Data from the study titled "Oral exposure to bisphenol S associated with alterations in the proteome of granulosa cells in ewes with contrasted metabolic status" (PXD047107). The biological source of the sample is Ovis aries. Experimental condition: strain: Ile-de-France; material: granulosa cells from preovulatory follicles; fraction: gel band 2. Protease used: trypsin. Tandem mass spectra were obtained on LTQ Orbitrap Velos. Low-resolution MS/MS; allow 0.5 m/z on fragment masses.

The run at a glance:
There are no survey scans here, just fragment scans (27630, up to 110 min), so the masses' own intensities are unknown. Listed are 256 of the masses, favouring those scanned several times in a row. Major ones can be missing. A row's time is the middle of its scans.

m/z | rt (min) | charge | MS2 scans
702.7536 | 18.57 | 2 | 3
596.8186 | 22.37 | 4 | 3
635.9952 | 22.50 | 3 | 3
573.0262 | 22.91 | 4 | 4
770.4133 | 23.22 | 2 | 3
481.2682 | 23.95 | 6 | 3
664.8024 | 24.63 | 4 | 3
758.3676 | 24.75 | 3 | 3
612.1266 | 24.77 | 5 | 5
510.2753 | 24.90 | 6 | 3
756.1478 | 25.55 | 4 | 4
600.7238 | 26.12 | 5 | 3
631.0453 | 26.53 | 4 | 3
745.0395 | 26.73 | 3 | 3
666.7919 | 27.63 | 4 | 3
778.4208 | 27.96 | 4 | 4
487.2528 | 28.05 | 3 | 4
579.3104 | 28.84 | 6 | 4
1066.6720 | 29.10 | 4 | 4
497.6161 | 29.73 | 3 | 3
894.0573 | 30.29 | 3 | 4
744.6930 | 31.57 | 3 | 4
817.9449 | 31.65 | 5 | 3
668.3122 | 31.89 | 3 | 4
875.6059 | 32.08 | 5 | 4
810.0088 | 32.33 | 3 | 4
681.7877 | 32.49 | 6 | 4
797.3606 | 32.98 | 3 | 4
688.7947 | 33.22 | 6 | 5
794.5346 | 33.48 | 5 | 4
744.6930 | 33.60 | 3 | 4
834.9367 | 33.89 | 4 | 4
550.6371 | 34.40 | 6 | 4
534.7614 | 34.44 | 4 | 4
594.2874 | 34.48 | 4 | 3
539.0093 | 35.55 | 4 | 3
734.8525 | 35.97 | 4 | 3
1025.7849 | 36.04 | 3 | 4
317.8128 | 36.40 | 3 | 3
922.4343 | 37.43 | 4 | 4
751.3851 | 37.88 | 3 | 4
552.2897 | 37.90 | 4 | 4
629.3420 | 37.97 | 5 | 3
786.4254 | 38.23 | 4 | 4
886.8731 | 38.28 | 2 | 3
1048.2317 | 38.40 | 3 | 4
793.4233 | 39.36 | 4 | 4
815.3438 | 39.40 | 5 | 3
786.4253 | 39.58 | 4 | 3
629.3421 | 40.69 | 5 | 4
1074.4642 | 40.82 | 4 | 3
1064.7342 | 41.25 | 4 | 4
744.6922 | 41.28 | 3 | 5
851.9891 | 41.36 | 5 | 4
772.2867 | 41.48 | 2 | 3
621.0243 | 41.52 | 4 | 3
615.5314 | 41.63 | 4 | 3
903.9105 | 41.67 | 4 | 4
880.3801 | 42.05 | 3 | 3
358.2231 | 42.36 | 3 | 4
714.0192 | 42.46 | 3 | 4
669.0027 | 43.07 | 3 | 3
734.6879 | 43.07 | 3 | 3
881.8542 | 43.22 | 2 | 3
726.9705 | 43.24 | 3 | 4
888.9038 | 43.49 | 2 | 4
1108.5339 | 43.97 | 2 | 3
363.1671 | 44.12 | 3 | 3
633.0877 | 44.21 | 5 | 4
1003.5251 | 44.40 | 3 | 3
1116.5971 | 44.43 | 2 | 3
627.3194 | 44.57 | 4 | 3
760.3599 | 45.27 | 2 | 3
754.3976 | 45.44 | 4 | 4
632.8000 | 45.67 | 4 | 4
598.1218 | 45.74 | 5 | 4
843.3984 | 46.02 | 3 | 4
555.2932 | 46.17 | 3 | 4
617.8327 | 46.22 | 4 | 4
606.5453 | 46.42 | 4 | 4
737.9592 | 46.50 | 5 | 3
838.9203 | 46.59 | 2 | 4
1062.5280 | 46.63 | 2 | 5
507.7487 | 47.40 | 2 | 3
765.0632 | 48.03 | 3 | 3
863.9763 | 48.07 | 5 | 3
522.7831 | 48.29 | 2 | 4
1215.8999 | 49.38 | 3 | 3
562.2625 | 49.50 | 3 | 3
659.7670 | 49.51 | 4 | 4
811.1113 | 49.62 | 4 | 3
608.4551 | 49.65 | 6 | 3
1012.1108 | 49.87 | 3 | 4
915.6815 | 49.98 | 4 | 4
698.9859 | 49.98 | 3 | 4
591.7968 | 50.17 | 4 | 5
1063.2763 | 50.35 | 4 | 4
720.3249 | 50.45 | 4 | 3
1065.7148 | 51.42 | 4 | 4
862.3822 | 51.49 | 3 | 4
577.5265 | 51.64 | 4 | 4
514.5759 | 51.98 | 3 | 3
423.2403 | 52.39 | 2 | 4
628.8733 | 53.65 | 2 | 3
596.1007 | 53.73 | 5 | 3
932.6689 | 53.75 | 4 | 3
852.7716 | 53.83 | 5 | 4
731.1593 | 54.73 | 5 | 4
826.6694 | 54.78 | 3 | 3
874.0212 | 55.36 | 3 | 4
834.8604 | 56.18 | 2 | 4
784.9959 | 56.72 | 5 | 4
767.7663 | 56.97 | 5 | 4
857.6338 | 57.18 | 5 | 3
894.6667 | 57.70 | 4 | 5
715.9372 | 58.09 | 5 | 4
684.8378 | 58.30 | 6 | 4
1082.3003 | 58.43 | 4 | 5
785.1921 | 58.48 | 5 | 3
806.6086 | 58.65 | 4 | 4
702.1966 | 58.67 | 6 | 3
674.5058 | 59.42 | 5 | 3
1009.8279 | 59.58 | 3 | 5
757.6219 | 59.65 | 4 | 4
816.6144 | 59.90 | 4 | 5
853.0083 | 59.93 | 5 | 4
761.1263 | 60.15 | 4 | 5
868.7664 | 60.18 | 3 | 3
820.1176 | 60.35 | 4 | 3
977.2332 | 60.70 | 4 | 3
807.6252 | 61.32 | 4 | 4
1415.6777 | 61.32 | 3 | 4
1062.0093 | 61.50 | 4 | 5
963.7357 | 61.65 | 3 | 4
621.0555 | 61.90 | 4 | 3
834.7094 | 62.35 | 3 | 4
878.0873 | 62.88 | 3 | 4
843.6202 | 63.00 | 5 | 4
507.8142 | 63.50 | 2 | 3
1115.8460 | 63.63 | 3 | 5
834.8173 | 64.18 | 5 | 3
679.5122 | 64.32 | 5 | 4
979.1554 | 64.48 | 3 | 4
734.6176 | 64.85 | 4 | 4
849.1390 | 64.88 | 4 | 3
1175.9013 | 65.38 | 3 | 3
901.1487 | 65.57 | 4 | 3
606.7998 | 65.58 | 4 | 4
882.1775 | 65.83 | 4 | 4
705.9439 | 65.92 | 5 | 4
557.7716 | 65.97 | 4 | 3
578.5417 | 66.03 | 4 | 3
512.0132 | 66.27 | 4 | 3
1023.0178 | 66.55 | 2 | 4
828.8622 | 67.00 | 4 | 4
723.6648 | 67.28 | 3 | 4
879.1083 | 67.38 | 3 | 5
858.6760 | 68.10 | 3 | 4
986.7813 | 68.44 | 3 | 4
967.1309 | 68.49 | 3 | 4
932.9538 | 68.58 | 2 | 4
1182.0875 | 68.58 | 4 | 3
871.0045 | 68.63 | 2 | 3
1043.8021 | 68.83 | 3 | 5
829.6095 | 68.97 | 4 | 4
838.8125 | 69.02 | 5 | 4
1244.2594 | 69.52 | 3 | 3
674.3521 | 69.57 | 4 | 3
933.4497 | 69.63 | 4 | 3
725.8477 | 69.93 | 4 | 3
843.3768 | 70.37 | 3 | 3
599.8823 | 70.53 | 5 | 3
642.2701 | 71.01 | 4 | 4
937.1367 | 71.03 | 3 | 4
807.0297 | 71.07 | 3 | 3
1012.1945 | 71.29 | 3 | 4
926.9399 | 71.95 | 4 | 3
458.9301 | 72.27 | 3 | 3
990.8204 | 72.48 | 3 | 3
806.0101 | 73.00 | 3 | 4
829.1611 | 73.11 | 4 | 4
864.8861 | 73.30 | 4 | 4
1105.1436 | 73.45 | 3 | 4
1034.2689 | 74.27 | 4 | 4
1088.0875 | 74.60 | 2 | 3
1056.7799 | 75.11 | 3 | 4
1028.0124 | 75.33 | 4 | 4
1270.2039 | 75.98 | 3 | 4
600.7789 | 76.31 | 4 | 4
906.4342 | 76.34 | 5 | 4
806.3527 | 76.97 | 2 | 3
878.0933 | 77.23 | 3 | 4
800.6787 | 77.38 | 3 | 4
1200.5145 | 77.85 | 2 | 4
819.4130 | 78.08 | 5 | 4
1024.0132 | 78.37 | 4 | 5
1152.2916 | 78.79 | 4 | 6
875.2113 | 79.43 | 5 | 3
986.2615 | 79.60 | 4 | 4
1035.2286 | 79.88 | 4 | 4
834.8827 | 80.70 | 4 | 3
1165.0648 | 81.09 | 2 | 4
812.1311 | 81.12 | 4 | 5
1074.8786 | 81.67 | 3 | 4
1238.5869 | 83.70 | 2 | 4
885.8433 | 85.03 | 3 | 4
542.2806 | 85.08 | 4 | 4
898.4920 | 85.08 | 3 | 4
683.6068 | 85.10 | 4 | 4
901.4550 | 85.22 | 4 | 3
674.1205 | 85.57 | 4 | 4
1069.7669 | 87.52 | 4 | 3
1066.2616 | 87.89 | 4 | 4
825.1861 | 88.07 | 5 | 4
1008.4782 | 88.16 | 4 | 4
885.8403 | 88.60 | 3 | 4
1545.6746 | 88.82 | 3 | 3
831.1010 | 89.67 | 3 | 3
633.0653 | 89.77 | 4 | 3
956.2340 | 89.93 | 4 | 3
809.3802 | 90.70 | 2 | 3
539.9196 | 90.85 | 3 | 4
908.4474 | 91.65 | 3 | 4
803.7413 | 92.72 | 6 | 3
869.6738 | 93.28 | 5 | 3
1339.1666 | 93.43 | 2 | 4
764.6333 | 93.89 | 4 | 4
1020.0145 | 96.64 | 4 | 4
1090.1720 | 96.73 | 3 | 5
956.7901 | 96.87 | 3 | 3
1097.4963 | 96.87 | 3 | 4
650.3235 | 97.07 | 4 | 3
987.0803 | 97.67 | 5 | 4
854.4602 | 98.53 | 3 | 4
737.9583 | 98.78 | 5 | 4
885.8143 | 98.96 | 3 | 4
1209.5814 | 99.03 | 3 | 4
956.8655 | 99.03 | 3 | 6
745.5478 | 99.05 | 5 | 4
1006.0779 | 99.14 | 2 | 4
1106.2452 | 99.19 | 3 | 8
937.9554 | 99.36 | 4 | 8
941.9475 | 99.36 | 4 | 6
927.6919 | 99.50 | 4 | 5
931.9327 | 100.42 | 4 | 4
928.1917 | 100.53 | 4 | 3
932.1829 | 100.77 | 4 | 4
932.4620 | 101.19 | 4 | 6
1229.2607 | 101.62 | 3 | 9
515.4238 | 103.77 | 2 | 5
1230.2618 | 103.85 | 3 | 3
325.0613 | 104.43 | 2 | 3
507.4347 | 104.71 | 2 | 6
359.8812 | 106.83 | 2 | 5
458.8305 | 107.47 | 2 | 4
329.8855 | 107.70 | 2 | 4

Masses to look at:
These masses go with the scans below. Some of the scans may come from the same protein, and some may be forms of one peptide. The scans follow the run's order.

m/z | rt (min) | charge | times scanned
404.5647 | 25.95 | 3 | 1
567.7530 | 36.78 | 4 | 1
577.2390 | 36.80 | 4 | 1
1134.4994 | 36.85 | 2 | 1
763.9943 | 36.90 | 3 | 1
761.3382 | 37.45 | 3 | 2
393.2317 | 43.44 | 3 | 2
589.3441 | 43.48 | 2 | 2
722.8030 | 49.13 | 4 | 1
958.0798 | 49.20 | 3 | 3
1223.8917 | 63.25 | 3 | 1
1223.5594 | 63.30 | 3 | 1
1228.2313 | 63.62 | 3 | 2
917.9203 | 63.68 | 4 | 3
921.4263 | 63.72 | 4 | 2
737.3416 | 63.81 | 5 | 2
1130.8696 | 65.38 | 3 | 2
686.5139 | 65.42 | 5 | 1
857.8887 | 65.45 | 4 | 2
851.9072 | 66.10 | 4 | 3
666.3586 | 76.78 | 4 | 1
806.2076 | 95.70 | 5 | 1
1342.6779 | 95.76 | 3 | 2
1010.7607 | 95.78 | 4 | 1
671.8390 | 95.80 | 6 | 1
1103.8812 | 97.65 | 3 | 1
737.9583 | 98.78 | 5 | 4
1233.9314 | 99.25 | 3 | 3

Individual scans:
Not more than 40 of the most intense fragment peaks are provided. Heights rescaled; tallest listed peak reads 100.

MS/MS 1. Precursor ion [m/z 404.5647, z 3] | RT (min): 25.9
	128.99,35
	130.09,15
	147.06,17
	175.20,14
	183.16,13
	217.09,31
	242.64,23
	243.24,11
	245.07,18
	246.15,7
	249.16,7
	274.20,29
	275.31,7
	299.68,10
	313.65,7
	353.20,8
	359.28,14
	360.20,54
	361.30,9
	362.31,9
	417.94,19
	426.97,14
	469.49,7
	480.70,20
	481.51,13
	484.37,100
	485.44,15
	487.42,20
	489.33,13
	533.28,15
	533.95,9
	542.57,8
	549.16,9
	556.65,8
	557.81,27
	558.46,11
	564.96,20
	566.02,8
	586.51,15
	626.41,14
Candidate peptides: {"PFDEHVKLVK": "99%"}
Source protein: Albumin (ALB, P14639)
Fragment ions: [(128.99, "y1-H2O"), (147.06, "y1"), (217.09, "a2"), (245.07, "b2"), (313.65, "b5++"), (359.28, "y3"), (360.20, "b3"), (361.30, "b3 M+1"), (362.31, "y6++"), (426.97, "y7++"), (469.49, "y4-H2O"), (484.37, "y8++"), (487.42, "y4"), (489.33, "b4"), (533.28, "b9++"), (557.81, "y9++"), (586.51, "y5"), (626.41, "b5")]

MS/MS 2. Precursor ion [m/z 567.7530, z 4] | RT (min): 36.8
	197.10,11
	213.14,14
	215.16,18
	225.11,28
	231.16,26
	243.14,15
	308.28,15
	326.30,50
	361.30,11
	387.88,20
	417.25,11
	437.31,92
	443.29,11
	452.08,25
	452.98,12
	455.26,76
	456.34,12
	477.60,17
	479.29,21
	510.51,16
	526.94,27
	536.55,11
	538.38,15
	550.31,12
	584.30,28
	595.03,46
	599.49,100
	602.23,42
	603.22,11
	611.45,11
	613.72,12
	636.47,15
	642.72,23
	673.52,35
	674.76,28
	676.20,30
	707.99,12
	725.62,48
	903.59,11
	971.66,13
Candidate peptides: {"ELTEFAKTC[+57.0215]VADESHAGC[+57.0215]DK": "99%"}
Source protein: Albumin (ALB, P14639)
Fragment ions: [(215.16, "a2"), (225.11, "b2-H2O"), (243.14, "b2"), (326.30, "b3-H2O"), (387.88, "y7++"), (455.26, "b4-H2O"), (456.34, "b4-H2O M+1"), (479.29, "y4"), (526.94, "y14+++"), (550.31, "y5"), (595.03, "y11++"), (599.49, "y16+++"), (602.23, "b5-H2O"), (603.22, "b5-H2O M+1"), (676.20, "y18+++"), (725.62, "y13++"), (903.59, "y8 or b8-NH3")]

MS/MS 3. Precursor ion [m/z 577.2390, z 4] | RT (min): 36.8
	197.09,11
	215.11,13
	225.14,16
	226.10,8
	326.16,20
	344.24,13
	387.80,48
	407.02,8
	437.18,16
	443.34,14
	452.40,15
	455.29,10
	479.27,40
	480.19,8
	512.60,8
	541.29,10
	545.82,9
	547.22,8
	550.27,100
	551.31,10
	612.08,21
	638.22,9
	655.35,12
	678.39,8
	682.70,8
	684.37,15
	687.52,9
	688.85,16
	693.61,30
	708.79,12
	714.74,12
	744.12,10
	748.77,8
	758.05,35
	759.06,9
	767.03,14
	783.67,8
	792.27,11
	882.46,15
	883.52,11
Relative to scan 2, the neutral mass is about 37.94 Da heavier. The peaks in common include that scan's y4, y5 and y7++. Moved by the same mass, divided by the ion's charge: scan 2's y16+++ to 612.08, y18+++ to 688.85.
Candidate peptides: {"ELTEFAKTC[+57.0215]VADESHAGC[+57.0215]DK, carrying a calcium ion in place of two protons (+37.947 Da) at an undetermined site": "90%"}
Source protein: Albumin (ALB, P14639)
Fragment ions: [(215.11, "a2"), (225.14, "b2-H2O"), (326.16, "b3-H2O"), (344.24, "b3"), (387.80, "y7++"), (452.40, "y8++"), (455.29, "b4-H2O"), (479.27, "y4"), (480.19, "y4 M+1"), (550.27, "y5"), (551.31, "y5 M+1"), (612.08, "y16+++"), (655.35, "y17+++"), (687.52, "y6"), (688.85, "y18+++"), (693.61, "y12++ or b12-H2O++"), (758.05, "b13-H2O++"), (767.03, "b13++")]

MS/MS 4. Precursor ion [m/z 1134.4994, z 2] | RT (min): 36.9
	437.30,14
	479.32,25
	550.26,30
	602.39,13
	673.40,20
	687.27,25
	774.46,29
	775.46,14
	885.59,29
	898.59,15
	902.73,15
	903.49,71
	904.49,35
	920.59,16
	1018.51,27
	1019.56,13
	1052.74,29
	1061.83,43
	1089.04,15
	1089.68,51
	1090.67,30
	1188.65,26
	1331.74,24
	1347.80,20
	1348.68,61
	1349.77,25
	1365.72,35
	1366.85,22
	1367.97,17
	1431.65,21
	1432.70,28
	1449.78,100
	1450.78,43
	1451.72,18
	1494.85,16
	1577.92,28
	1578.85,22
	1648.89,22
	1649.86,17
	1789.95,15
Relative to scan 3, the neutral mass is about 37.94 Da lighter. Recurring here: scan 3's y4, y5 and y6.
Candidate peptides: {"ELTEFAKTC[+57.0215]VADESHAGC[+57.0215]DK": "99%"}
Source protein: Albumin (ALB, P14639)
Fragment ions: [(479.32, "y4"), (550.26, "y5"), (602.39, "b5-H2O"), (673.40, "b6-H2O"), (687.27, "y6"), (774.46, "y7"), (775.46, "y7 M+1"), (898.59, "y16++"), (902.73, "b8-H2O"), (903.49, "y8"), (904.49, "y8 M+1"), (920.59, "b8"), (1018.51, "y9"), (1019.56, "y9 M+1"), (1052.74, "a9 or b19-H2O++"), (1061.83, "b19++"), (1089.68, "y10"), (1090.67, "y10 M+1"), (1188.65, "y11"), (1347.80, "b12-H2O"), (1348.68, "y12"), (1349.77, "y12 M+1"), (1365.72, "b12"), (1366.85, "b12 M+1"), (1431.65, "y13-H2O"), (1432.70, "y13-NH3"), (1449.78, "y13"), (1450.78, "y13 M+1"), (1494.85, "b13"), (1577.92, "y14"), (1578.85, "y14 M+1"), (1648.89, "y15"), (1649.86, "y15 M+1"), (1789.95, "b16")]

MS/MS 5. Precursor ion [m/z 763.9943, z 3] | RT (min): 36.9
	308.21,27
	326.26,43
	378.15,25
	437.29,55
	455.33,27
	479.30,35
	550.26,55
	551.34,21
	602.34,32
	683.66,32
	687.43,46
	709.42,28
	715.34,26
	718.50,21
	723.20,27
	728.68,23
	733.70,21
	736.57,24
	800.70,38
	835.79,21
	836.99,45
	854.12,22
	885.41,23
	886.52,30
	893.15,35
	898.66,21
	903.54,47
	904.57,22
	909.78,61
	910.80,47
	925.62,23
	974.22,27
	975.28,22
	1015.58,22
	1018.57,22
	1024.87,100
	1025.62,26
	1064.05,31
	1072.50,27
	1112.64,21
Relative to scan 4, the neutral mass is about 21.98 Da heavier. The peaks in common include that scan's y4, y5 and y6. Moved by the same mass, divided by the ion's charge: that scan's y8 to 925.62, y16++ to 909.78.
Candidate peptides: {"ELTEFAKTC[+57.0215]VADESHAGC[+57.0215]DK, carrying a sodium ion in place of a proton (+21.982 Da) at an undetermined site": "90%"}
Source protein: Albumin (ALB, P14639)
Fragment ions: [(326.26, "b3-H2O"), (455.33, "b4-H2O"), (479.30, "y4"), (550.26, "y5"), (551.34, "y5 M+1"), (602.34, "b5-H2O"), (683.66, "b12++ or y18+++"), (687.43, "y6"), (736.57, "y13++"), (800.70, "y14++"), (835.79, "y15++"), (903.54, "b8-NH3"), (904.57, "b8-NH3 M+1"), (909.78, "y16++"), (925.62, "y8"), (974.22, "y17++"), (1024.87, "y18++")]

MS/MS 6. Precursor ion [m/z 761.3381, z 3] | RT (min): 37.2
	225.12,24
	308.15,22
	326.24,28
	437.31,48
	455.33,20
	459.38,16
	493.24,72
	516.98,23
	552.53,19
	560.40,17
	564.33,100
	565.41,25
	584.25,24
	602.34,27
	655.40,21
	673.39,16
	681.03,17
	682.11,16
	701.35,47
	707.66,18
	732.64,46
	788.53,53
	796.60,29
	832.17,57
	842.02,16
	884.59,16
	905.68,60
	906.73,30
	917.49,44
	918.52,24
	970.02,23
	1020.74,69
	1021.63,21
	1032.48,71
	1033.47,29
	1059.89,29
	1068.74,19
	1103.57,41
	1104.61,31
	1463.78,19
Against scan 4, this peptide measures about 14.01 Da heavier. Shifted by that mass, divided by the ion's charge: scan 4's b19++ to 1068.74, y4 to 493.24, y5 to 564.33, y6 to 701.35, y7 to 788.53.
Candidate peptides: {"ELTEFAKTC[+57.0215]VADESHAGC[+71.0371]DK": "70%"}
Source protein: Albumin (ALB, P14639), if the peptide is right
Fragment ions: [(225.12, "b2-H2O"), (326.24, "b3-H2O"), (455.33, "b4-H2O"), (459.38, "y8++"), (493.24, "y4"), (516.98, "y9++"), (552.53, "y10++"), (564.33, "y5"), (565.41, "y5 M+1"), (673.39, "b6-H2O"), (681.03, "y18+++"), (701.35, "y6"), (732.64, "y13++"), (788.53, "y7"), (796.60, "y14++"), (832.17, "y15++"), (905.68, "y16++"), (917.49, "y8"), (918.52, "y8 M+1"), (970.02, "y17++"), (1020.74, "y18++"), (1032.48, "y9"), (1033.47, "y9 M+1"), (1068.74, "b19++"), (1103.57, "y10"), (1104.61, "y10 M+1"), (1463.78, "y13")]

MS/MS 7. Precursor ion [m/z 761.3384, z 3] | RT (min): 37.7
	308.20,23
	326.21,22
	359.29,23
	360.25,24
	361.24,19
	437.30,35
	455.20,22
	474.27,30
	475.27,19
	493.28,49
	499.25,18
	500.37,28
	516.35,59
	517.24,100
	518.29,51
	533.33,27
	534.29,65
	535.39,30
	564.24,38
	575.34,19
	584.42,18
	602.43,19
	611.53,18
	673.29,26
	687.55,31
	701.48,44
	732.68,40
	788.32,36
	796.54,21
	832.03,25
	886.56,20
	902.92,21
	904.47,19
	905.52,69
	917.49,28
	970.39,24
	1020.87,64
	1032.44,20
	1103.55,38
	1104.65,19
Candidate peptides: no reliable match

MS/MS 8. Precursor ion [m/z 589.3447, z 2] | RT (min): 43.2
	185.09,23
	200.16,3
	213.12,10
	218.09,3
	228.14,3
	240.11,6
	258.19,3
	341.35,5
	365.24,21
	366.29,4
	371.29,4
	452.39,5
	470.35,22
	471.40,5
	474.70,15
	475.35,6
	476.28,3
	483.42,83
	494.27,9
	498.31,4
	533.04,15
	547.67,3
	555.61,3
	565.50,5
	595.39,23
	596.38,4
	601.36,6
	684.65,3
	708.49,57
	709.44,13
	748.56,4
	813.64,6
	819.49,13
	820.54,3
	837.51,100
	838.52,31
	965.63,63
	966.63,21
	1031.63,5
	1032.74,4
Candidate peptides: {"LVKELTEFAK": "99%"}
Source protein: Albumin (ALB, P14639)
Fragment ions: [(185.09, "a2"), (200.16, "y2-H2O"), (213.12, "b2"), (218.09, "y2"), (341.35, "b3"), (365.24, "y3"), (366.29, "y3 M+1"), (452.39, "b4-H2O"), (470.35, "b4"), (471.40, "b4 M+1"), (483.42, "y8++"), (494.27, "y4"), (533.04, "y9++"), (565.50, "b5-H2O"), (595.39, "y5"), (596.38, "y5 M+1"), (708.49, "y6"), (709.44, "y6 M+1"), (813.64, "b7"), (819.49, "y7-H2O"), (837.51, "y7"), (838.52, "y7 M+1"), (965.63, "y8"), (966.63, "y8 M+1"), (1031.63, "b9"), (1032.74, "b9 M+1")]

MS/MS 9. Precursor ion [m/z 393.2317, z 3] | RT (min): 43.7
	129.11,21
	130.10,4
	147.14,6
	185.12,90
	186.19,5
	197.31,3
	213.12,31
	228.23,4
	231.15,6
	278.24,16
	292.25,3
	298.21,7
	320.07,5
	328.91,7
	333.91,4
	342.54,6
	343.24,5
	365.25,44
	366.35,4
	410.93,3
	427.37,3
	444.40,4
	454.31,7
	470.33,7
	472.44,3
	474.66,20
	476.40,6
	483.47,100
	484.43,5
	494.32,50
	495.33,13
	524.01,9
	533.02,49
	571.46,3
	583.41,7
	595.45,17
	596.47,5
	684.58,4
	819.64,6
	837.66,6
Same neutral mass as scan 8, in a different charge state and at about the same time. Shared peaks include scan 8's b2, b4, y3, y4, y5, y8++ and y9++.
Candidate peptides: {"LVKELTEFAK": "99%"}
Source protein: Albumin (ALB, P14639)
Fragment ions: [(129.11, "y1-H2O"), (147.14, "y1"), (185.12, "a2"), (213.12, "b2"), (292.25, "b5++"), (298.21, "y5++"), (365.25, "y3"), (366.35, "y3 M+1"), (470.33, "b4"), (474.66, "y8-H2O++ or y8-NH3++"), (483.47, "y8++"), (494.32, "y4"), (495.33, "y4 M+1"), (524.01, "y9-H2O++"), (533.02, "y9++"), (583.41, "b5"), (595.45, "y5"), (596.47, "y5 M+1"), (684.58, "b6")]

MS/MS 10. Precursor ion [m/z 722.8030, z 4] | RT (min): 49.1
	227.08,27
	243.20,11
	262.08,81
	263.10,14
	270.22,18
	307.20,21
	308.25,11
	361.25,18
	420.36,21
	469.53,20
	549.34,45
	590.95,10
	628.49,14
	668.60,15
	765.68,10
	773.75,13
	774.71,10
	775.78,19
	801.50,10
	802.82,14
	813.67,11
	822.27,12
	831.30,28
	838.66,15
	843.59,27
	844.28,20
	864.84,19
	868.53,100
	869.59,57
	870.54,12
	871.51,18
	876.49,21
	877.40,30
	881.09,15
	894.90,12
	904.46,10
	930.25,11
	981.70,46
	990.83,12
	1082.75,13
Candidate peptides: {"TC[+57.0215]VADESHAGC[+57.0215]DKSLHTLFGDELC[+57.0215]K with a calcium ion in place of two protons (+37.947 Da) (unlocalised)": "40%"}
Source protein: Albumin (ALB, P14639), if the peptide is right
Fragment ions: [(262.08, "b2"), (307.20, "y2"), (361.25, "b3"), (420.36, "y3"), (549.34, "y4"), (765.68, "y13-H2O++"), (801.50, "b7"), (843.59, "y22+++"), (868.53, "y7"), (869.59, "y7 M+1"), (894.90, "b16-H2O++"), (981.70, "y8"), (1082.75, "y9")]

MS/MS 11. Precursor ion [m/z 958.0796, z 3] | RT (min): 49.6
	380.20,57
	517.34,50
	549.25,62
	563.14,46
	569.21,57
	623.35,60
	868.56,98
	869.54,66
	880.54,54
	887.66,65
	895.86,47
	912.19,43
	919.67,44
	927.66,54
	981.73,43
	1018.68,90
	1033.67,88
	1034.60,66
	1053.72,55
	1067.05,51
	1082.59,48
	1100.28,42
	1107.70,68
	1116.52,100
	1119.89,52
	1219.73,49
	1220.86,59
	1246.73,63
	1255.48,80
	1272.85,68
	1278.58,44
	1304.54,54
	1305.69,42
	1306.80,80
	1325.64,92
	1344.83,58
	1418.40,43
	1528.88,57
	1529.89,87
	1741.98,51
Candidate peptides: {"TC[+57.0215]VADESHAGC[+57.0215]DKSLHTLFGDELC[+57.0215]K plus a sodium ion in place of a proton (+21.982 Da), site not determined": "40%"}
Source protein: Albumin (ALB, P14639), if the peptide is right
Fragment ions: [(549.25, "y4"), (569.21, "b5"), (868.56, "y7"), (869.54, "y7 M+1"), (895.86, "b16++"), (912.19, "y15++"), (981.73, "y8"), (1082.59, "y9"), (1219.73, "y10"), (1220.86, "y21++"), (1325.64, "b12")]

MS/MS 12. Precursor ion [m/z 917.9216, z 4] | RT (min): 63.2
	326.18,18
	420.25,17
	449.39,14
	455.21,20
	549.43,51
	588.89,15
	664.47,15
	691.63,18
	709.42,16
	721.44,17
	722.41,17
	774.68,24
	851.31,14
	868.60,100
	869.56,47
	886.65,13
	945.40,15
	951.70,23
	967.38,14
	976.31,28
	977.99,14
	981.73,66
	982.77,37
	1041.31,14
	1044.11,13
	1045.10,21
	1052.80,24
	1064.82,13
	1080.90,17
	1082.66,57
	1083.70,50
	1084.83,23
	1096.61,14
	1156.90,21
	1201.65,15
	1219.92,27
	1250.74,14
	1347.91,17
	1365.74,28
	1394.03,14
Candidate peptides: {"ELTEFAKTC[+57.0215]VADESHAGC[+57.0215]DKSLHTLFGDELC[+57.0215]K": "90%"}
Source protein: Albumin (ALB, P14639)
Fragment ions: [(420.25, "y3"), (549.43, "y4"), (664.47, "y5"), (691.63, "b6"), (721.44, "y6"), (774.68, "y13++"), (868.60, "y7"), (869.56, "y7 M+1"), (886.65, "b16-H2O++"), (976.31, "y17++"), (981.73, "y8"), (982.77, "y8 M+1"), (1052.80, "b19-H2O++ or a9"), (1064.82, "y9-H2O"), (1080.90, "b9"), (1082.66, "y9"), (1219.92, "y10"), (1250.74, "b11"), (1347.91, "b12-H2O"), (1365.74, "b12")]

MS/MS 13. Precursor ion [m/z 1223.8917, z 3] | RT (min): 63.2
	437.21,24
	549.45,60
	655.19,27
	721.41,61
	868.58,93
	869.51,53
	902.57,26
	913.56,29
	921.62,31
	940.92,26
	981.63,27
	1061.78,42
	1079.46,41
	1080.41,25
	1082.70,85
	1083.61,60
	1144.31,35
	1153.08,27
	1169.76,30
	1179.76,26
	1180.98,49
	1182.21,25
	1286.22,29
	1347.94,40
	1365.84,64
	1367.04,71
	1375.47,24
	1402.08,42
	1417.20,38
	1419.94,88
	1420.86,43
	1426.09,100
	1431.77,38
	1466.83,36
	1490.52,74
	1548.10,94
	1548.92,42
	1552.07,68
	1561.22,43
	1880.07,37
Candidate peptides: {"ELTEFAKTC[+57.0215]VADESHAGC[+57.0215]DKSLHTLFGDELC[+57.0215]K isolated at M+1": "90%"}
Source protein: Albumin (ALB, P14639)
Fragment ions: [(549.45, "y4"), (721.41, "y6"), (868.58, "y7"), (869.51, "y7 M+1"), (902.57, "b8-H2O"), (940.92, "y16++"), (981.63, "y8"), (1061.78, "b19++"), (1082.70, "y9"), (1083.61, "y9 M+1"), (1179.76, "b10"), (1180.98, "y31+++"), (1365.84, "b12"), (1375.47, "y24++"), (1419.94, "y12"), (1420.86, "y12 M+1"), (1426.09, "y25++"), (1548.10, "y13"), (1548.92, "y13 M+1"), (1552.07, "b28-H2O++"), (1880.07, "y16")]

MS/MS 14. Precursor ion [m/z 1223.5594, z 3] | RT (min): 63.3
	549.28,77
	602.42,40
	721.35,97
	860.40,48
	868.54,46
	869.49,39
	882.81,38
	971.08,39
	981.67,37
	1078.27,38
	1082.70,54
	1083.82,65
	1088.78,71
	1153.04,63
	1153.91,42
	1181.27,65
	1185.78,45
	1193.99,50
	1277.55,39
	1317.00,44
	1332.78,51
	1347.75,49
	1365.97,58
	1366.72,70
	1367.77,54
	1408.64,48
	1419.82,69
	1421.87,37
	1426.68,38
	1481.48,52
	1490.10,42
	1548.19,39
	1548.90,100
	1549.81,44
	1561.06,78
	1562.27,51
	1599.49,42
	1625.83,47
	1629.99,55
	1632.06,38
Same neutral mass as scan 12, at another charge and at about the same time. Shared peaks include scan 12's y4, y6, y7, y8 and y9.
Candidate peptides: {"ELTEFAKTC[+57.0215]VADESHAGC[+57.0215]DKSLHTLFGDELC[+57.0215]K": "90%"}
Source protein: Albumin (ALB, P14639)
Fragment ions: [(549.28, "y4"), (721.35, "y6"), (868.54, "y7"), (981.67, "y8"), (1082.70, "y9"), (1332.78, "y11"), (1419.82, "y12"), (1490.10, "y26++"), (1561.06, "b28++")]

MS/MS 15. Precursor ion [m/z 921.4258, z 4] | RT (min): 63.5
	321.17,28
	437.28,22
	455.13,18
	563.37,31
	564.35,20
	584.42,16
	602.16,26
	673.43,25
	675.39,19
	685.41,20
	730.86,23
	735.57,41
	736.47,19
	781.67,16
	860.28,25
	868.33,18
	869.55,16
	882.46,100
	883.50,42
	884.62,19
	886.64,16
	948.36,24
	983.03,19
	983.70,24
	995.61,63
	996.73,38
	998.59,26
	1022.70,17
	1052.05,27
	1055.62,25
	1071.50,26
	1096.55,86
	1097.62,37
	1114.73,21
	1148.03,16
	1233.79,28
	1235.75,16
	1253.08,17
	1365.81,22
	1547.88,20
Candidate peptides: {"ELTEFAKTC[+57.0215]VADESHAGC[+57.0215]DKSLHTLFGDELC[+71.0371]K": "40%"}
Source protein: Albumin (ALB, P14639), if the peptide is right
Fragment ions: [(321.17, "y2"), (563.37, "y4"), (673.43, "b6-H2O"), (735.57, "y6"), (736.47, "y6 M+1"), (781.67, "y13++"), (860.28, "b15++"), (882.46, "y7"), (883.50, "y7 M+1"), (886.64, "b16-H2O++"), (983.03, "y17++"), (995.61, "y8"), (996.73, "y8 M+1"), (998.59, "y26+++"), (1096.55, "y9"), (1097.62, "y9 M+1"), (1233.79, "y10"), (1365.81, "b12")]

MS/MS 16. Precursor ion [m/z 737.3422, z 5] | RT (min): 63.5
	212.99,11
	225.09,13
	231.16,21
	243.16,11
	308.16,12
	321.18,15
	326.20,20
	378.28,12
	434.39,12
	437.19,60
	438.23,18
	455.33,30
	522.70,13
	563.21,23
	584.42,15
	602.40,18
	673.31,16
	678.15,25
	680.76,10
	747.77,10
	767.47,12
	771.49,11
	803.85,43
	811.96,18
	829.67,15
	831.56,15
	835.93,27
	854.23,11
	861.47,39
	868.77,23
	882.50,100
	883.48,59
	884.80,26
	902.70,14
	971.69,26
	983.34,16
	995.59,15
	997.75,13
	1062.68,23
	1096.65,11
Candidate peptides: {"ELTEFAKTC[+57.0215]VADESHAGC[+57.0215]DKSLHTLFGDELC[+71.0371]K": "40%"}
Source protein: Albumin (ALB, P14639), if the peptide is right
Fragment ions: [(225.09, "b2-H2O"), (243.16, "b2"), (321.18, "y2"), (326.20, "b3-H2O"), (434.39, "y3"), (455.33, "b4-H2O"), (563.21, "y4"), (602.40, "b5-H2O"), (673.31, "b6-H2O"), (678.15, "y5"), (747.77, "b13++"), (868.77, "y23+++"), (882.50, "y7"), (883.48, "y7 M+1"), (983.34, "y17++"), (995.59, "y8"), (1096.65, "y9")]

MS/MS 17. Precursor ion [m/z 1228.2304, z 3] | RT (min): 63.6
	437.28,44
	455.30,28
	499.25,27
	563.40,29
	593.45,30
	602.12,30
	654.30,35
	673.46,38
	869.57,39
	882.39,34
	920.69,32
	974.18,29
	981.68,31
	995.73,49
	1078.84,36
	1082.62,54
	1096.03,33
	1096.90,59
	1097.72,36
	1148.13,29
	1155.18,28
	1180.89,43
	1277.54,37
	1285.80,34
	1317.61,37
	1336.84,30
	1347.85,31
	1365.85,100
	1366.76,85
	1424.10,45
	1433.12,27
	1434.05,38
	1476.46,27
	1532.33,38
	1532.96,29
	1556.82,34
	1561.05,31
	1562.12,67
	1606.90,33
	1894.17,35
Candidate peptides: {"ELTEFAKTC[+57.0215]VADESHAGC[+57.0215]DKSLHTLFGDELC[+71.0371]K": "35%"}
Source protein: Albumin (ALB, P14639), if the peptide is right
Fragment ions: [(455.30, "b4-H2O"), (563.40, "y4"), (882.39, "y7"), (920.69, "b8"), (974.18, "y17-H2O++"), (995.73, "y8"), (1096.90, "y9"), (1097.72, "y9 M+1"), (1347.85, "b12-H2O"), (1365.85, "b12"), (1366.76, "b12 M+1"), (1433.12, "y25++"), (1434.05, "y12"), (1532.33, "y27++"), (1561.05, "b28++"), (1562.12, "y13"), (1894.17, "y16")]

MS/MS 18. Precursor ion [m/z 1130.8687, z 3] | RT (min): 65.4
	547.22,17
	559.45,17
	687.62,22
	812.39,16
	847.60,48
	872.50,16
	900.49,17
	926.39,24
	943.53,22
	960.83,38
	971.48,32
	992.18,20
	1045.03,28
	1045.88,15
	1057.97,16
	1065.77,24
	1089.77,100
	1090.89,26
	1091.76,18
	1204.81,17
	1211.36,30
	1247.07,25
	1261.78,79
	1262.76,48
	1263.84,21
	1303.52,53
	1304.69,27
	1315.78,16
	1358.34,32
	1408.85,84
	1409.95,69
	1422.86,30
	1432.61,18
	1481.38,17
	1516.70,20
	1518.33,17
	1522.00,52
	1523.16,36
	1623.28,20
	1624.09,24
Candidate peptides: {"TC[+57.0215]VADESHAGC[+57.0215]DKSLHTLFGDELC[+57.0215]KVATLR": "99%"}
Source protein: Albumin (ALB, P14639)
Fragment ions: [(547.22, "b5"), (559.45, "y5"), (687.62, "y6"), (812.39, "y14++"), (847.60, "y7"), (872.50, "a8"), (900.49, "b8"), (960.83, "y8"), (971.48, "b9"), (992.18, "b18++"), (1045.03, "y18++"), (1065.77, "b19++"), (1089.77, "y9"), (1090.89, "y9 M+1"), (1204.81, "y10"), (1261.78, "y11"), (1262.76, "y11 M+1"), (1303.52, "b12"), (1304.69, "b12 M+1"), (1358.34, "y24++"), (1408.85, "y12"), (1409.95, "y12 M+1"), (1422.86, "y25++"), (1522.00, "y13"), (1523.16, "y13 M+1")]

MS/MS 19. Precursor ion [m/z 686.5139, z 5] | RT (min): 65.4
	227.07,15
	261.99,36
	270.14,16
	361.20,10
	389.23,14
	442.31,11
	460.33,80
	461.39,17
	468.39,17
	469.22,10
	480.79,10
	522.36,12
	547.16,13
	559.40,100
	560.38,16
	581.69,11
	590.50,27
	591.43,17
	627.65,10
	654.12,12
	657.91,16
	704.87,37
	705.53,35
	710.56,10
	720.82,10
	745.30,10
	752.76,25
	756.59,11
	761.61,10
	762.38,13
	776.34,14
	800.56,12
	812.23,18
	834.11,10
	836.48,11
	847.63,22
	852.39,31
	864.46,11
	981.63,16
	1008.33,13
Candidate peptides: {"TC[+57.0215]VADESHAGC[+57.0215]DKSLHTLFGDELC[+57.0215]KVATLR with a potassium ion in place of a proton (+37.956 Da) (unlocalised)": "40%"}
Source protein: Albumin (ALB, P14639), if the peptide is right
Fragment ions: [(261.99, "b2"), (270.14, "y2-H2O"), (361.20, "b3"), (389.23, "y3"), (442.31, "y4-H2O"), (460.33, "y4"), (461.39, "y4 M+1"), (480.79, "y8++"), (547.16, "b5"), (559.40, "y5"), (560.38, "y5 M+1"), (704.87, "y12++"), (761.61, "y13++"), (812.23, "y14++"), (847.63, "y7")]

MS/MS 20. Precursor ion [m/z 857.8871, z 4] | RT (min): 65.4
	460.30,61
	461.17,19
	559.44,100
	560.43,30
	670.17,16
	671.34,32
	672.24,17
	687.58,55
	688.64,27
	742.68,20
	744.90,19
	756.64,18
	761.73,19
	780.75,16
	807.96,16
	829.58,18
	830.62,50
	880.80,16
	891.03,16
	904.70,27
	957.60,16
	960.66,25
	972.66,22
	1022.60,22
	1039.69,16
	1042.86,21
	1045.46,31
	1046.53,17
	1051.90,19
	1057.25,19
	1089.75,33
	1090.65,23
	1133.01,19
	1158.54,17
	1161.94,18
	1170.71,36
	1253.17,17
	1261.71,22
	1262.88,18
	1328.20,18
Candidate peptides: {"TC[+57.0215]VADESHAGC[+57.0215]DKSLHTLFGDELC[+57.0215]KVATLR and a calcium ion in place of two protons (+37.947 Da), position not fixed by the fragments": "40%"}
Source protein: Albumin (ALB, P14639), if the peptide is right
Fragment ions: [(460.30, "y4"), (461.17, "y4 M+1"), (559.44, "y5"), (560.43, "y5 M+1"), (671.34, "b12++"), (687.58, "y6"), (688.64, "y6 M+1"), (742.68, "b20+++"), (761.73, "y13++"), (780.75, "b21+++"), (829.58, "y7-H2O"), (880.80, "y15++"), (957.60, "b25+++"), (960.66, "y8"), (1089.75, "y9"), (1090.65, "y9 M+1"), (1170.71, "b21++"), (1261.71, "y11"), (1262.88, "y11 M+1")]

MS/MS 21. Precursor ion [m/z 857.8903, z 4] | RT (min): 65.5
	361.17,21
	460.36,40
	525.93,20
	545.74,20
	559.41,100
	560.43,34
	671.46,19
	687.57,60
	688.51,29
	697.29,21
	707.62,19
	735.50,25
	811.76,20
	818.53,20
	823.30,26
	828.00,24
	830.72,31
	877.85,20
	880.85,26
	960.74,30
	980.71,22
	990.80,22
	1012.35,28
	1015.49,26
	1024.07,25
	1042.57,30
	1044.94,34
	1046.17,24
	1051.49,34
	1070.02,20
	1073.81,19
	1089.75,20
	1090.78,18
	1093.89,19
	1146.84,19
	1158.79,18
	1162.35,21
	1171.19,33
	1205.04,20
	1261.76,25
Candidate peptides: {"TC[+57.0215]VADESHAGC[+57.0215]DKSLHTLFGDELC[+57.0215]KVATLR + a potassium ion in place of a proton (+37.956 Da) (site open)": "40%"}
Source protein: Albumin (ALB, P14639), if the peptide is right
Fragment ions: [(361.17, "b3"), (460.36, "y4"), (559.41, "y5"), (560.43, "y5 M+1"), (671.46, "b12++"), (687.57, "y6"), (688.51, "y6 M+1"), (735.50, "b13++ or y19+++"), (880.85, "y15++"), (960.74, "y8"), (980.71, "y17++"), (990.80, "b26+++"), (1044.94, "y18++"), (1089.75, "y9"), (1261.76, "y11")]

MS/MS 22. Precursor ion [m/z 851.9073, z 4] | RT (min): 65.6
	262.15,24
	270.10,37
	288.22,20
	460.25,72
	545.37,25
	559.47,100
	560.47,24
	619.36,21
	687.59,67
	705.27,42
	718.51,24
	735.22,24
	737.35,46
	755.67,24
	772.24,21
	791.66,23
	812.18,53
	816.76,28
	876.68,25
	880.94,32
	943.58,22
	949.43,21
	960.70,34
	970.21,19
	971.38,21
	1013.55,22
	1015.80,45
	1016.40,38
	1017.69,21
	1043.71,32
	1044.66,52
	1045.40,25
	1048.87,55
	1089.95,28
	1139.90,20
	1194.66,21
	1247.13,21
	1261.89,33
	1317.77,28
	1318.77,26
Candidate peptides: {"TC[+57.0215]VADESHAGC[+57.0215]D[+14.0157]KSLHTLFGDELC[+57.0215]KVATLR": "40%", "TC[+57.0215]VADE[+14.0157]SHAGC[+57.0215]DKSLHTLFGDELC[+57.0215]KVATLR": "20%", "TC[+57.0215]VAD[+14.0157]ESHAGC[+57.0215]DKSLHTLFGDELC[+57.0215]KVATLR": "15%", "TC[+57.0215]VADESHAGC[+57.0215]DK[+14.0157]SLHTLFGDELC[+57.0215]KVATLR": "5%"}
Source protein: Albumin (ALB, P14639)
Fragment ions, taking the likeliest candidate: [(262.15, "b2"), (288.22, "y2"), (460.25, "y4"), (545.37, "y9++"), (559.47, "y5"), (560.47, "y5 M+1"), (687.59, "y6"), (705.27, "y12++"), (812.18, "y14++ or y21+++"), (880.94, "y15++"), (960.70, "y8"), (971.38, "b9"), (1015.80, "y27+++"), (1044.66, "y18++"), (1048.87, "y28+++"), (1089.95, "y9"), (1261.89, "y11"), (1317.77, "b12"), (1318.77, "b12 M+1")]

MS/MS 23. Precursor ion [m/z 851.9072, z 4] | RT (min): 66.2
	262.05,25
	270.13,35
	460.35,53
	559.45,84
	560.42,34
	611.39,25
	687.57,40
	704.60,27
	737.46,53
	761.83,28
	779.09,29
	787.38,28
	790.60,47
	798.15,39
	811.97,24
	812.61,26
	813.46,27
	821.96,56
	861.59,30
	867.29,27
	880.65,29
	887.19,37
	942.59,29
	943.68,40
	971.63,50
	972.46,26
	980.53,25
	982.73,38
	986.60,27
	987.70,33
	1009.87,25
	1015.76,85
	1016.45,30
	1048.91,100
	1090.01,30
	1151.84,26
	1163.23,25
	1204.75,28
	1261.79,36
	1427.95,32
Candidate peptides: {"TC[+57.0215]VADESHAGC[+57.0215]D[+14.0157]KSLHTLFGDELC[+57.0215]KVATLR": "10%", "TC[+57.0215]VADE[+14.0157]SHAGC[+57.0215]DKSLHTLFGDELC[+57.0215]KVATLR": "10%", "TC[+57.0215]VADESHAGC[+57.0215]DK[+14.0157]SLHTLFGDELC[+57.0215]KVATLR": "10%", "TC[+57.0215]VAD[+14.0157]ESHAGC[+57.0215]DKSLHTLFGDELC[+57.0215]KVATLR": "10%"}
Source protein: Albumin (ALB, P14639), if the peptide is right
Fragment ions, taking the likeliest candidate: [(262.05, "b2"), (460.35, "y4"), (559.45, "y5"), (560.42, "y5 M+1"), (687.57, "y6"), (761.83, "y13++"), (811.97, "y14++"), (880.65, "y15++"), (942.59, "b17++ or y8-H2O"), (971.63, "b9 or y17-H2O++"), (980.53, "y17++"), (982.73, "b26+++"), (1009.87, "y27-H2O+++ or y27-NH3+++"), (1015.76, "y27+++"), (1048.91, "y28+++"), (1204.75, "y10"), (1261.79, "y11")]

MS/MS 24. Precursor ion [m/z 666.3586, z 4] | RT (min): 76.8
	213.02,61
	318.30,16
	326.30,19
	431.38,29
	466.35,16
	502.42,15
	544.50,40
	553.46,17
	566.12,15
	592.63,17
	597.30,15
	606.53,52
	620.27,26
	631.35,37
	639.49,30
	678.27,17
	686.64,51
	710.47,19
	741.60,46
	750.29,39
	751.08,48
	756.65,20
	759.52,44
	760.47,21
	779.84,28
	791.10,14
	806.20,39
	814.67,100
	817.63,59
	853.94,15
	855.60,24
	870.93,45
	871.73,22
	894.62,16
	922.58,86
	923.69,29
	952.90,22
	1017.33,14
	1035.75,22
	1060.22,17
Candidate peptides: {"VLIAFSQYLQQC[+57.0215]PFDEHVKLVK": "99%"}
Source protein: Albumin (ALB, P14639)
Fragment ions: [(213.02, "b2"), (326.30, "b3"), (544.50, "b5"), (606.53, "y10++"), (631.35, "b6"), (686.64, "y11++"), (741.60, "y12-H2O++ or b7-H2O"), (750.29, "y12++"), (759.52, "b7"), (760.47, "b7 M+1"), (779.84, "y19+++"), (814.67, "y13++"), (817.63, "y20+++"), (870.93, "y14++"), (894.62, "a8"), (922.58, "b8"), (923.69, "b8 M+1"), (952.90, "y15++"), (1035.75, "b9"), (1060.22, "y17++")]

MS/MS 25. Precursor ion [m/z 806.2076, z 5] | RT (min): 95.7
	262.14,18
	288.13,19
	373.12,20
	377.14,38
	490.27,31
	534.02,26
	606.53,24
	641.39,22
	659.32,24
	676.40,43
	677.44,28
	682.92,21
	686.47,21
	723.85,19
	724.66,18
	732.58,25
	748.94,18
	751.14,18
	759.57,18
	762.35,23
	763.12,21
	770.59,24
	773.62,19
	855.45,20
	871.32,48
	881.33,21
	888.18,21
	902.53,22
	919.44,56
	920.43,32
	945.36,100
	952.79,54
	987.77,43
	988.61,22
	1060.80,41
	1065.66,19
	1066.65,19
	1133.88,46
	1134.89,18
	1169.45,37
Candidate peptides: {"FNDLGEENFQGLVLIAFSQYLQQ[+0.9840]C[+57.0215]PFDEHVKLVK": "45%", "FNDLGEENFQGLVLIAFSQYLQ[+0.9840]QC[+57.0215]PFDEHVKLVK": "20%", "FNDLGEENFQGLVLIAFSQYLQQC[+57.0215]PFDEHVKLVK isolated at M+1": "15%", "FNDLGEENFQGLVLIAFSQ[+0.9840]YLQQC[+57.0215]PFDEHVKLVK": "10%"}
Source protein: Albumin (ALB, P14639)
Fragment ions, taking the likeliest candidate: [(262.14, "b2"), (377.14, "b3"), (490.27, "b4"), (606.53, "y10++"), (659.32, "b6-NH3"), (676.40, "b6"), (682.92, "b12++"), (686.47, "y11++"), (732.58, "b13++"), (751.14, "y12++"), (902.53, "b8-NH3"), (919.44, "b8"), (920.43, "b8 M+1"), (945.36, "y24+++"), (1060.80, "y17++"), (1066.65, "b9"), (1133.88, "y18++"), (1169.45, "y19++")]

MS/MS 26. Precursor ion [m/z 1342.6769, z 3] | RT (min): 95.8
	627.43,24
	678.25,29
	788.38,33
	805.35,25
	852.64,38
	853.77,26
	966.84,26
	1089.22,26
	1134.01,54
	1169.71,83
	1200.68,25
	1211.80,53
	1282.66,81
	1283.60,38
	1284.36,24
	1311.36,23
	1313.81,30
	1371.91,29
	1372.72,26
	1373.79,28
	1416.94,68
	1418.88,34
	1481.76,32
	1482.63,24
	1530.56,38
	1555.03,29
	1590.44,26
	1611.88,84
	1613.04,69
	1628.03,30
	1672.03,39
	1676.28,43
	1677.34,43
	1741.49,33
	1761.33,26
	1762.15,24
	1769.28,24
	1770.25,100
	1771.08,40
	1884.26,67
Candidate peptides: {"FNDLGEENFQGLVLIAFSQYLQQC[+57.0215]PFDEHVKLVK": "90%"}
Source protein: Albumin (ALB, P14639)
Fragment ions: [(805.35, "b7"), (852.64, "y7"), (853.77, "y7 M+1"), (1134.01, "y18++"), (1211.80, "y10"), (1282.66, "y21++"), (1371.91, "y11"), (1372.72, "y11 M+1"), (1416.94, "y24++"), (1530.56, "b26++"), (1628.03, "y13"), (1672.03, "b15-H2O"), (1676.28, "y28++"), (1761.33, "b30-H2O++ or b16"), (1769.28, "y30++"), (1770.25, "b30++")]

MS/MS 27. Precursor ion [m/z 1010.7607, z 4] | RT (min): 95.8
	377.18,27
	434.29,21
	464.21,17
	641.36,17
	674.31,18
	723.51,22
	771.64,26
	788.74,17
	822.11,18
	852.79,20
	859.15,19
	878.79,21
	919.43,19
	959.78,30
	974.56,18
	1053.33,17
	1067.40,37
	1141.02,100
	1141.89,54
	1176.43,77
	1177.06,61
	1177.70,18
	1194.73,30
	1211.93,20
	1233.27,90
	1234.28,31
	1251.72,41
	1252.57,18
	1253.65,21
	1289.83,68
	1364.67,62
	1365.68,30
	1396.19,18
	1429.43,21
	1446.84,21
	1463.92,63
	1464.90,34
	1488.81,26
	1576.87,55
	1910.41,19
Candidate peptides: {"FNDLGEENFQGLVLIAFSQYLQQC[+71.0371]PFDEHVKLVK": "35%"}
Source protein: Albumin (ALB, P14639), if the peptide is right
Fragment ions: [(377.18, "b3"), (723.51, "y6"), (852.79, "y7"), (919.43, "b8"), (959.78, "y15++"), (1053.33, "b19-H2O++"), (1067.40, "y17++"), (1141.02, "y18++"), (1176.43, "y19++"), (1177.70, "b10-NH3"), (1194.73, "b10"), (1211.93, "y10"), (1251.72, "b11"), (1252.57, "b11 M+1"), (1364.67, "b12"), (1365.68, "b12 M+1"), (1446.84, "b13-NH3"), (1463.92, "b25++ or b13"), (1576.87, "b14")]

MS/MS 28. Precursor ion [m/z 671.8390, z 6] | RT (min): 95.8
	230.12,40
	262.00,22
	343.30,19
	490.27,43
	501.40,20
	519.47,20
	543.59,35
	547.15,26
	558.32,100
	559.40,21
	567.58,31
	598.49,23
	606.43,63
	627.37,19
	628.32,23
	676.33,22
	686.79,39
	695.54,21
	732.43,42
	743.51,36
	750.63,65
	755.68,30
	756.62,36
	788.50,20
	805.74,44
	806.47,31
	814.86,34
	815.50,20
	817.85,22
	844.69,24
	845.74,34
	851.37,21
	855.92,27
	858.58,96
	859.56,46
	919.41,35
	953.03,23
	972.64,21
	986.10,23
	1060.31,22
Relative to scan 24, this peptide measures about 1363.59 Da heavier. The peaks in common include scan 24's y10++, y12++, y17++ and y20+++.
Candidate peptides: {"FNDLGEENFQGLVLIAFSQYLQQC[+57.0215]PFDEHVKLVK": "90%"}
Source protein: Albumin (ALB, P14639)
Fragment ions: [(262.00, "b2"), (490.27, "b4"), (547.15, "b5"), (606.43, "y10++"), (676.33, "b6"), (750.63, "y12++"), (817.85, "y20+++"), (919.41, "b8"), (1060.31, "y17++")]

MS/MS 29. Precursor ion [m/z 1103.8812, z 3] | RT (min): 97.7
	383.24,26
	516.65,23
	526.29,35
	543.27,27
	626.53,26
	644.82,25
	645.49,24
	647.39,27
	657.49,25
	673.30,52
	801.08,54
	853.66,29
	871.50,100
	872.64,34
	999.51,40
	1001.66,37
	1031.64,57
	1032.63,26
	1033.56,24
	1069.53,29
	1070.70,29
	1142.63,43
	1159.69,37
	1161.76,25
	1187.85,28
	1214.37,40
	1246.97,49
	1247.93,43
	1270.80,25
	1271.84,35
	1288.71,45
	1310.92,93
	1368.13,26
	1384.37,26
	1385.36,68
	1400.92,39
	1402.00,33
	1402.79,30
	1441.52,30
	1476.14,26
Candidate peptides: {"LGEENFQGLVLIAFSQYLQQC[+57.0215]PFDEHVK": "90%"}
Source protein: Albumin (ALB, P14639)
Fragment ions: [(383.24, "y3"), (516.65, "y8++"), (543.27, "b5"), (657.49, "b12++"), (801.08, "b15-H2O++"), (853.66, "y7-H2O"), (871.50, "y7"), (872.64, "y7 M+1"), (1031.64, "y8"), (1032.63, "y8 M+1"), (1069.53, "b10-H2O"), (1070.70, "b10-NH3"), (1159.69, "y9"), (1161.76, "y19++"), (1246.97, "y21++"), (1270.80, "y10-NH3"), (1310.92, "y22++"), (1384.37, "y23++"), (1400.92, "y11"), (1402.00, "y11 M+1"), (1441.52, "y24++")]

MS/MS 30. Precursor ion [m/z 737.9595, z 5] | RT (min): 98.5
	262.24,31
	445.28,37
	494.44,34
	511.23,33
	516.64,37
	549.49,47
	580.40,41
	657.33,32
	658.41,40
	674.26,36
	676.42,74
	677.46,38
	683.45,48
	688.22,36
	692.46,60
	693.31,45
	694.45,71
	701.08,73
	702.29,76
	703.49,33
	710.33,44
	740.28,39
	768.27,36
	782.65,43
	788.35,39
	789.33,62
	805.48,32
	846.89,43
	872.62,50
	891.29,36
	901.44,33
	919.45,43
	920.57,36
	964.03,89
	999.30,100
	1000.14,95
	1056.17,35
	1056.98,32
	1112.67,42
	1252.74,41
Relative to scan 28, this peptide measures about 340.23 Da lighter. The peaks in common include that scan's b2, b6 and b8.
Candidate peptides: {"FNDLGEENFQGLVLIAFSQYLQQC[+57.0215]PFDEHVK": "90%"}
Source protein: Albumin (ALB, P14639)
Fragment ions: [(262.24, "b2"), (676.42, "b6"), (677.46, "b6 M+1"), (805.48, "b7"), (919.45, "b8"), (999.30, "y16++")]

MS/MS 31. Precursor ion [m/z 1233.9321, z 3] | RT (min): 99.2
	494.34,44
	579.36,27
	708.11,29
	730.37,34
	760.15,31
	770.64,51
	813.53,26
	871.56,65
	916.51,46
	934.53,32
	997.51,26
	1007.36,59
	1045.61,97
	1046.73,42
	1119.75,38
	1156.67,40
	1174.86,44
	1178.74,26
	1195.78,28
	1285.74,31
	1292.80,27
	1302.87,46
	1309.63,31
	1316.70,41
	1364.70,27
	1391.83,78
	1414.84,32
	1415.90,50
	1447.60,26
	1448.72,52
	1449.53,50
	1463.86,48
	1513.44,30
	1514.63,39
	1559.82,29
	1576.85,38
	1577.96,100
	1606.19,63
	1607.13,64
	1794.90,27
Candidate peptides: {"FNDLGEENFQGLVLIAFSQYLQQC[+71.0371]PFDEHVK": "35%"}
Source protein: Albumin (ALB, P14639), if the peptide is right
Fragment ions: [(708.11, "y11++"), (871.56, "y7"), (1045.61, "y8"), (1046.73, "y8 M+1"), (1156.67, "y9-NH3"), (1364.70, "b12"), (1414.84, "y11"), (1448.72, "y24++"), (1463.86, "b25++ or b13"), (1559.82, "b14-NH3 or y12-H2O"), (1576.85, "b14"), (1577.96, "y12"), (1606.19, "y27++")]

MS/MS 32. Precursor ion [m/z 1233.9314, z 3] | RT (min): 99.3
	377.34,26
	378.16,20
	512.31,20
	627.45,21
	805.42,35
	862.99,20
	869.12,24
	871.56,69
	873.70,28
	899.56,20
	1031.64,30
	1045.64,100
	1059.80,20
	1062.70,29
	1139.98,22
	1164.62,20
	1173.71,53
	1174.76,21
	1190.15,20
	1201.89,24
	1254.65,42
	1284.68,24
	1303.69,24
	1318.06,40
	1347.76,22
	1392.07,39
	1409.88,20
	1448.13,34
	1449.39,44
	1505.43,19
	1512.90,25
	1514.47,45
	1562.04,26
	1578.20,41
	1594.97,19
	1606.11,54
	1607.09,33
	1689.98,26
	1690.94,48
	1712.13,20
Candidate peptides: {"FNDLGEENFQGLVLIAFSQYLQQC[+71.0371]PFDEHVK": "40%"}
Source protein: Albumin (ALB, P14639), if the peptide is right
Fragment ions: [(377.34, "b3"), (512.31, "y4"), (627.45, "y5"), (805.42, "b7"), (871.56, "y7"), (1045.64, "y8"), (1173.71, "y9"), (1174.76, "y9 M+1"), (1284.68, "y10-NH3"), (1318.06, "y22++"), (1347.76, "b12-NH3"), (1448.13, "y24++"), (1512.90, "y25++"), (1594.97, "b27++"), (1606.11, "y27++"), (1689.98, "b15")]

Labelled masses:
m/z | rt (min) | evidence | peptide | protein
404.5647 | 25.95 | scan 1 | PFDEHVKLVK | ALB
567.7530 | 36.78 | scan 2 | ELTEFAKTC[+57.0215]VADESHAGC[+57.0215]DK | ALB
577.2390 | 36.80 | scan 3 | ELTEFAKTC[+57.0215]VADESHAGC[+57.0215]DK and a calcium ion in place of two protons (+37.947 Da), position not fixed by the fragments | ALB
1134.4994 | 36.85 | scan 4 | ELTEFAKTC[+57.0215]VADESHAGC[+57.0215]DK | ALB
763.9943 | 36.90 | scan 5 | ELTEFAKTC[+57.0215]VADESHAGC[+57.0215]DK and a sodium ion in place of a proton (+21.982 Da), position not fixed by the fragments | ALB
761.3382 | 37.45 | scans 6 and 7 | ELTEFAKTC[+57.0215]VADESHAGC[+71.0371]DK (uncertain) | ALB, if the peptide is right
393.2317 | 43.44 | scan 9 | LVKELTEFAK | ALB
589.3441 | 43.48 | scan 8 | LVKELTEFAK | ALB
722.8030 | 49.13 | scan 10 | TC[+57.0215]VADESHAGC[+57.0215]DKSLHTLFGDELC[+57.0215]K + a calcium ion in place of two protons (+37.947 Da) (site open) (only a guess) | ALB, if the peptide is right
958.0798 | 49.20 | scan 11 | TC[+57.0215]VADESHAGC[+57.0215]DKSLHTLFGDELC[+57.0215]K and a sodium ion in place of a proton (+21.982 Da), position not fixed by the fragments (only a guess) | ALB, if the peptide is right
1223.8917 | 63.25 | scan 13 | ELTEFAKTC[+57.0215]VADESHAGC[+57.0215]DKSLHTLFGDELC[+57.0215]K isolated at M+1 | ALB
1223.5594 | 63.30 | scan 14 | ELTEFAKTC[+57.0215]VADESHAGC[+57.0215]DKSLHTLFGDELC[+57.0215]K | ALB
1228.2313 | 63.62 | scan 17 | ELTEFAKTC[+57.0215]VADESHAGC[+57.0215]DKSLHTLFGDELC[+71.0371]K (only a guess) | ALB, if the peptide is right
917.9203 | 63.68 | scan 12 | ELTEFAKTC[+57.0215]VADESHAGC[+57.0215]DKSLHTLFGDELC[+57.0215]K | ALB
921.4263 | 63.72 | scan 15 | ELTEFAKTC[+57.0215]VADESHAGC[+57.0215]DKSLHTLFGDELC[+71.0371]K (only a guess) | ALB, if the peptide is right
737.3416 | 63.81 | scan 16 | ELTEFAKTC[+57.0215]VADESHAGC[+57.0215]DKSLHTLFGDELC[+71.0371]K (only a guess) | ALB, if the peptide is right
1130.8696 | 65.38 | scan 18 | TC[+57.0215]VADESHAGC[+57.0215]DKSLHTLFGDELC[+57.0215]KVATLR | ALB
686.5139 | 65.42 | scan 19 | TC[+57.0215]VADESHAGC[+57.0215]DKSLHTLFGDELC[+57.0215]KVATLR and a potassium ion in place of a proton (+37.956 Da), position not fixed by the fragments (only a guess) | ALB, if the peptide is right
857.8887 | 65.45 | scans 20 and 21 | TC[+57.0215]VADESHAGC[+57.0215]DKSLHTLFGDELC[+57.0215]KVATLR plus a potassium ion in place of a proton (+37.956 Da), site not determined (only a guess) | ALB, if the peptide is right
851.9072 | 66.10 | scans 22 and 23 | TC[+57.0215]VADESHAGC[+57.0215]D[+14.0157]KSLHTLFGDELC[+57.0215]KVATLR (site uncertain) | ALB
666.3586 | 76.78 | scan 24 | VLIAFSQYLQQC[+57.0215]PFDEHVKLVK | ALB
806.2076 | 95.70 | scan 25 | FNDLGEENFQGLVLIAFSQYLQQ[+0.9840]C[+57.0215]PFDEHVKLVK (modification uncertain) | ALB
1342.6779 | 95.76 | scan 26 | FNDLGEENFQGLVLIAFSQYLQQC[+57.0215]PFDEHVKLVK | ALB
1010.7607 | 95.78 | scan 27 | FNDLGEENFQGLVLIAFSQYLQQC[+71.0371]PFDEHVKLVK (only a guess) | ALB, if the peptide is right
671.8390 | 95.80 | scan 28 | FNDLGEENFQGLVLIAFSQYLQQC[+57.0215]PFDEHVKLVK | ALB
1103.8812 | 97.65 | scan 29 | LGEENFQGLVLIAFSQYLQQC[+57.0215]PFDEHVK | ALB
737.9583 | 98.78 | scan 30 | FNDLGEENFQGLVLIAFSQYLQQC[+57.0215]PFDEHVK | ALB
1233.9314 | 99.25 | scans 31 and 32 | FNDLGEENFQGLVLIAFSQYLQQC[+71.0371]PFDEHVK (only a guess) | ALB, if the peptide is right

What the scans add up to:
- Scans 1, 2, 3, 4, 5, 8, 9, 12, 13, 14, 18, 22, 24, 25, 26, 28, 29 and 30: 9 peptides of Albumin (ALB, P14639). These scans cover residues 35-105 of its 607 residues. Scans 6, 10, 11, 15, 16, 17, 19, 20, 21, 23, 27, 31 and 32 may belong here too.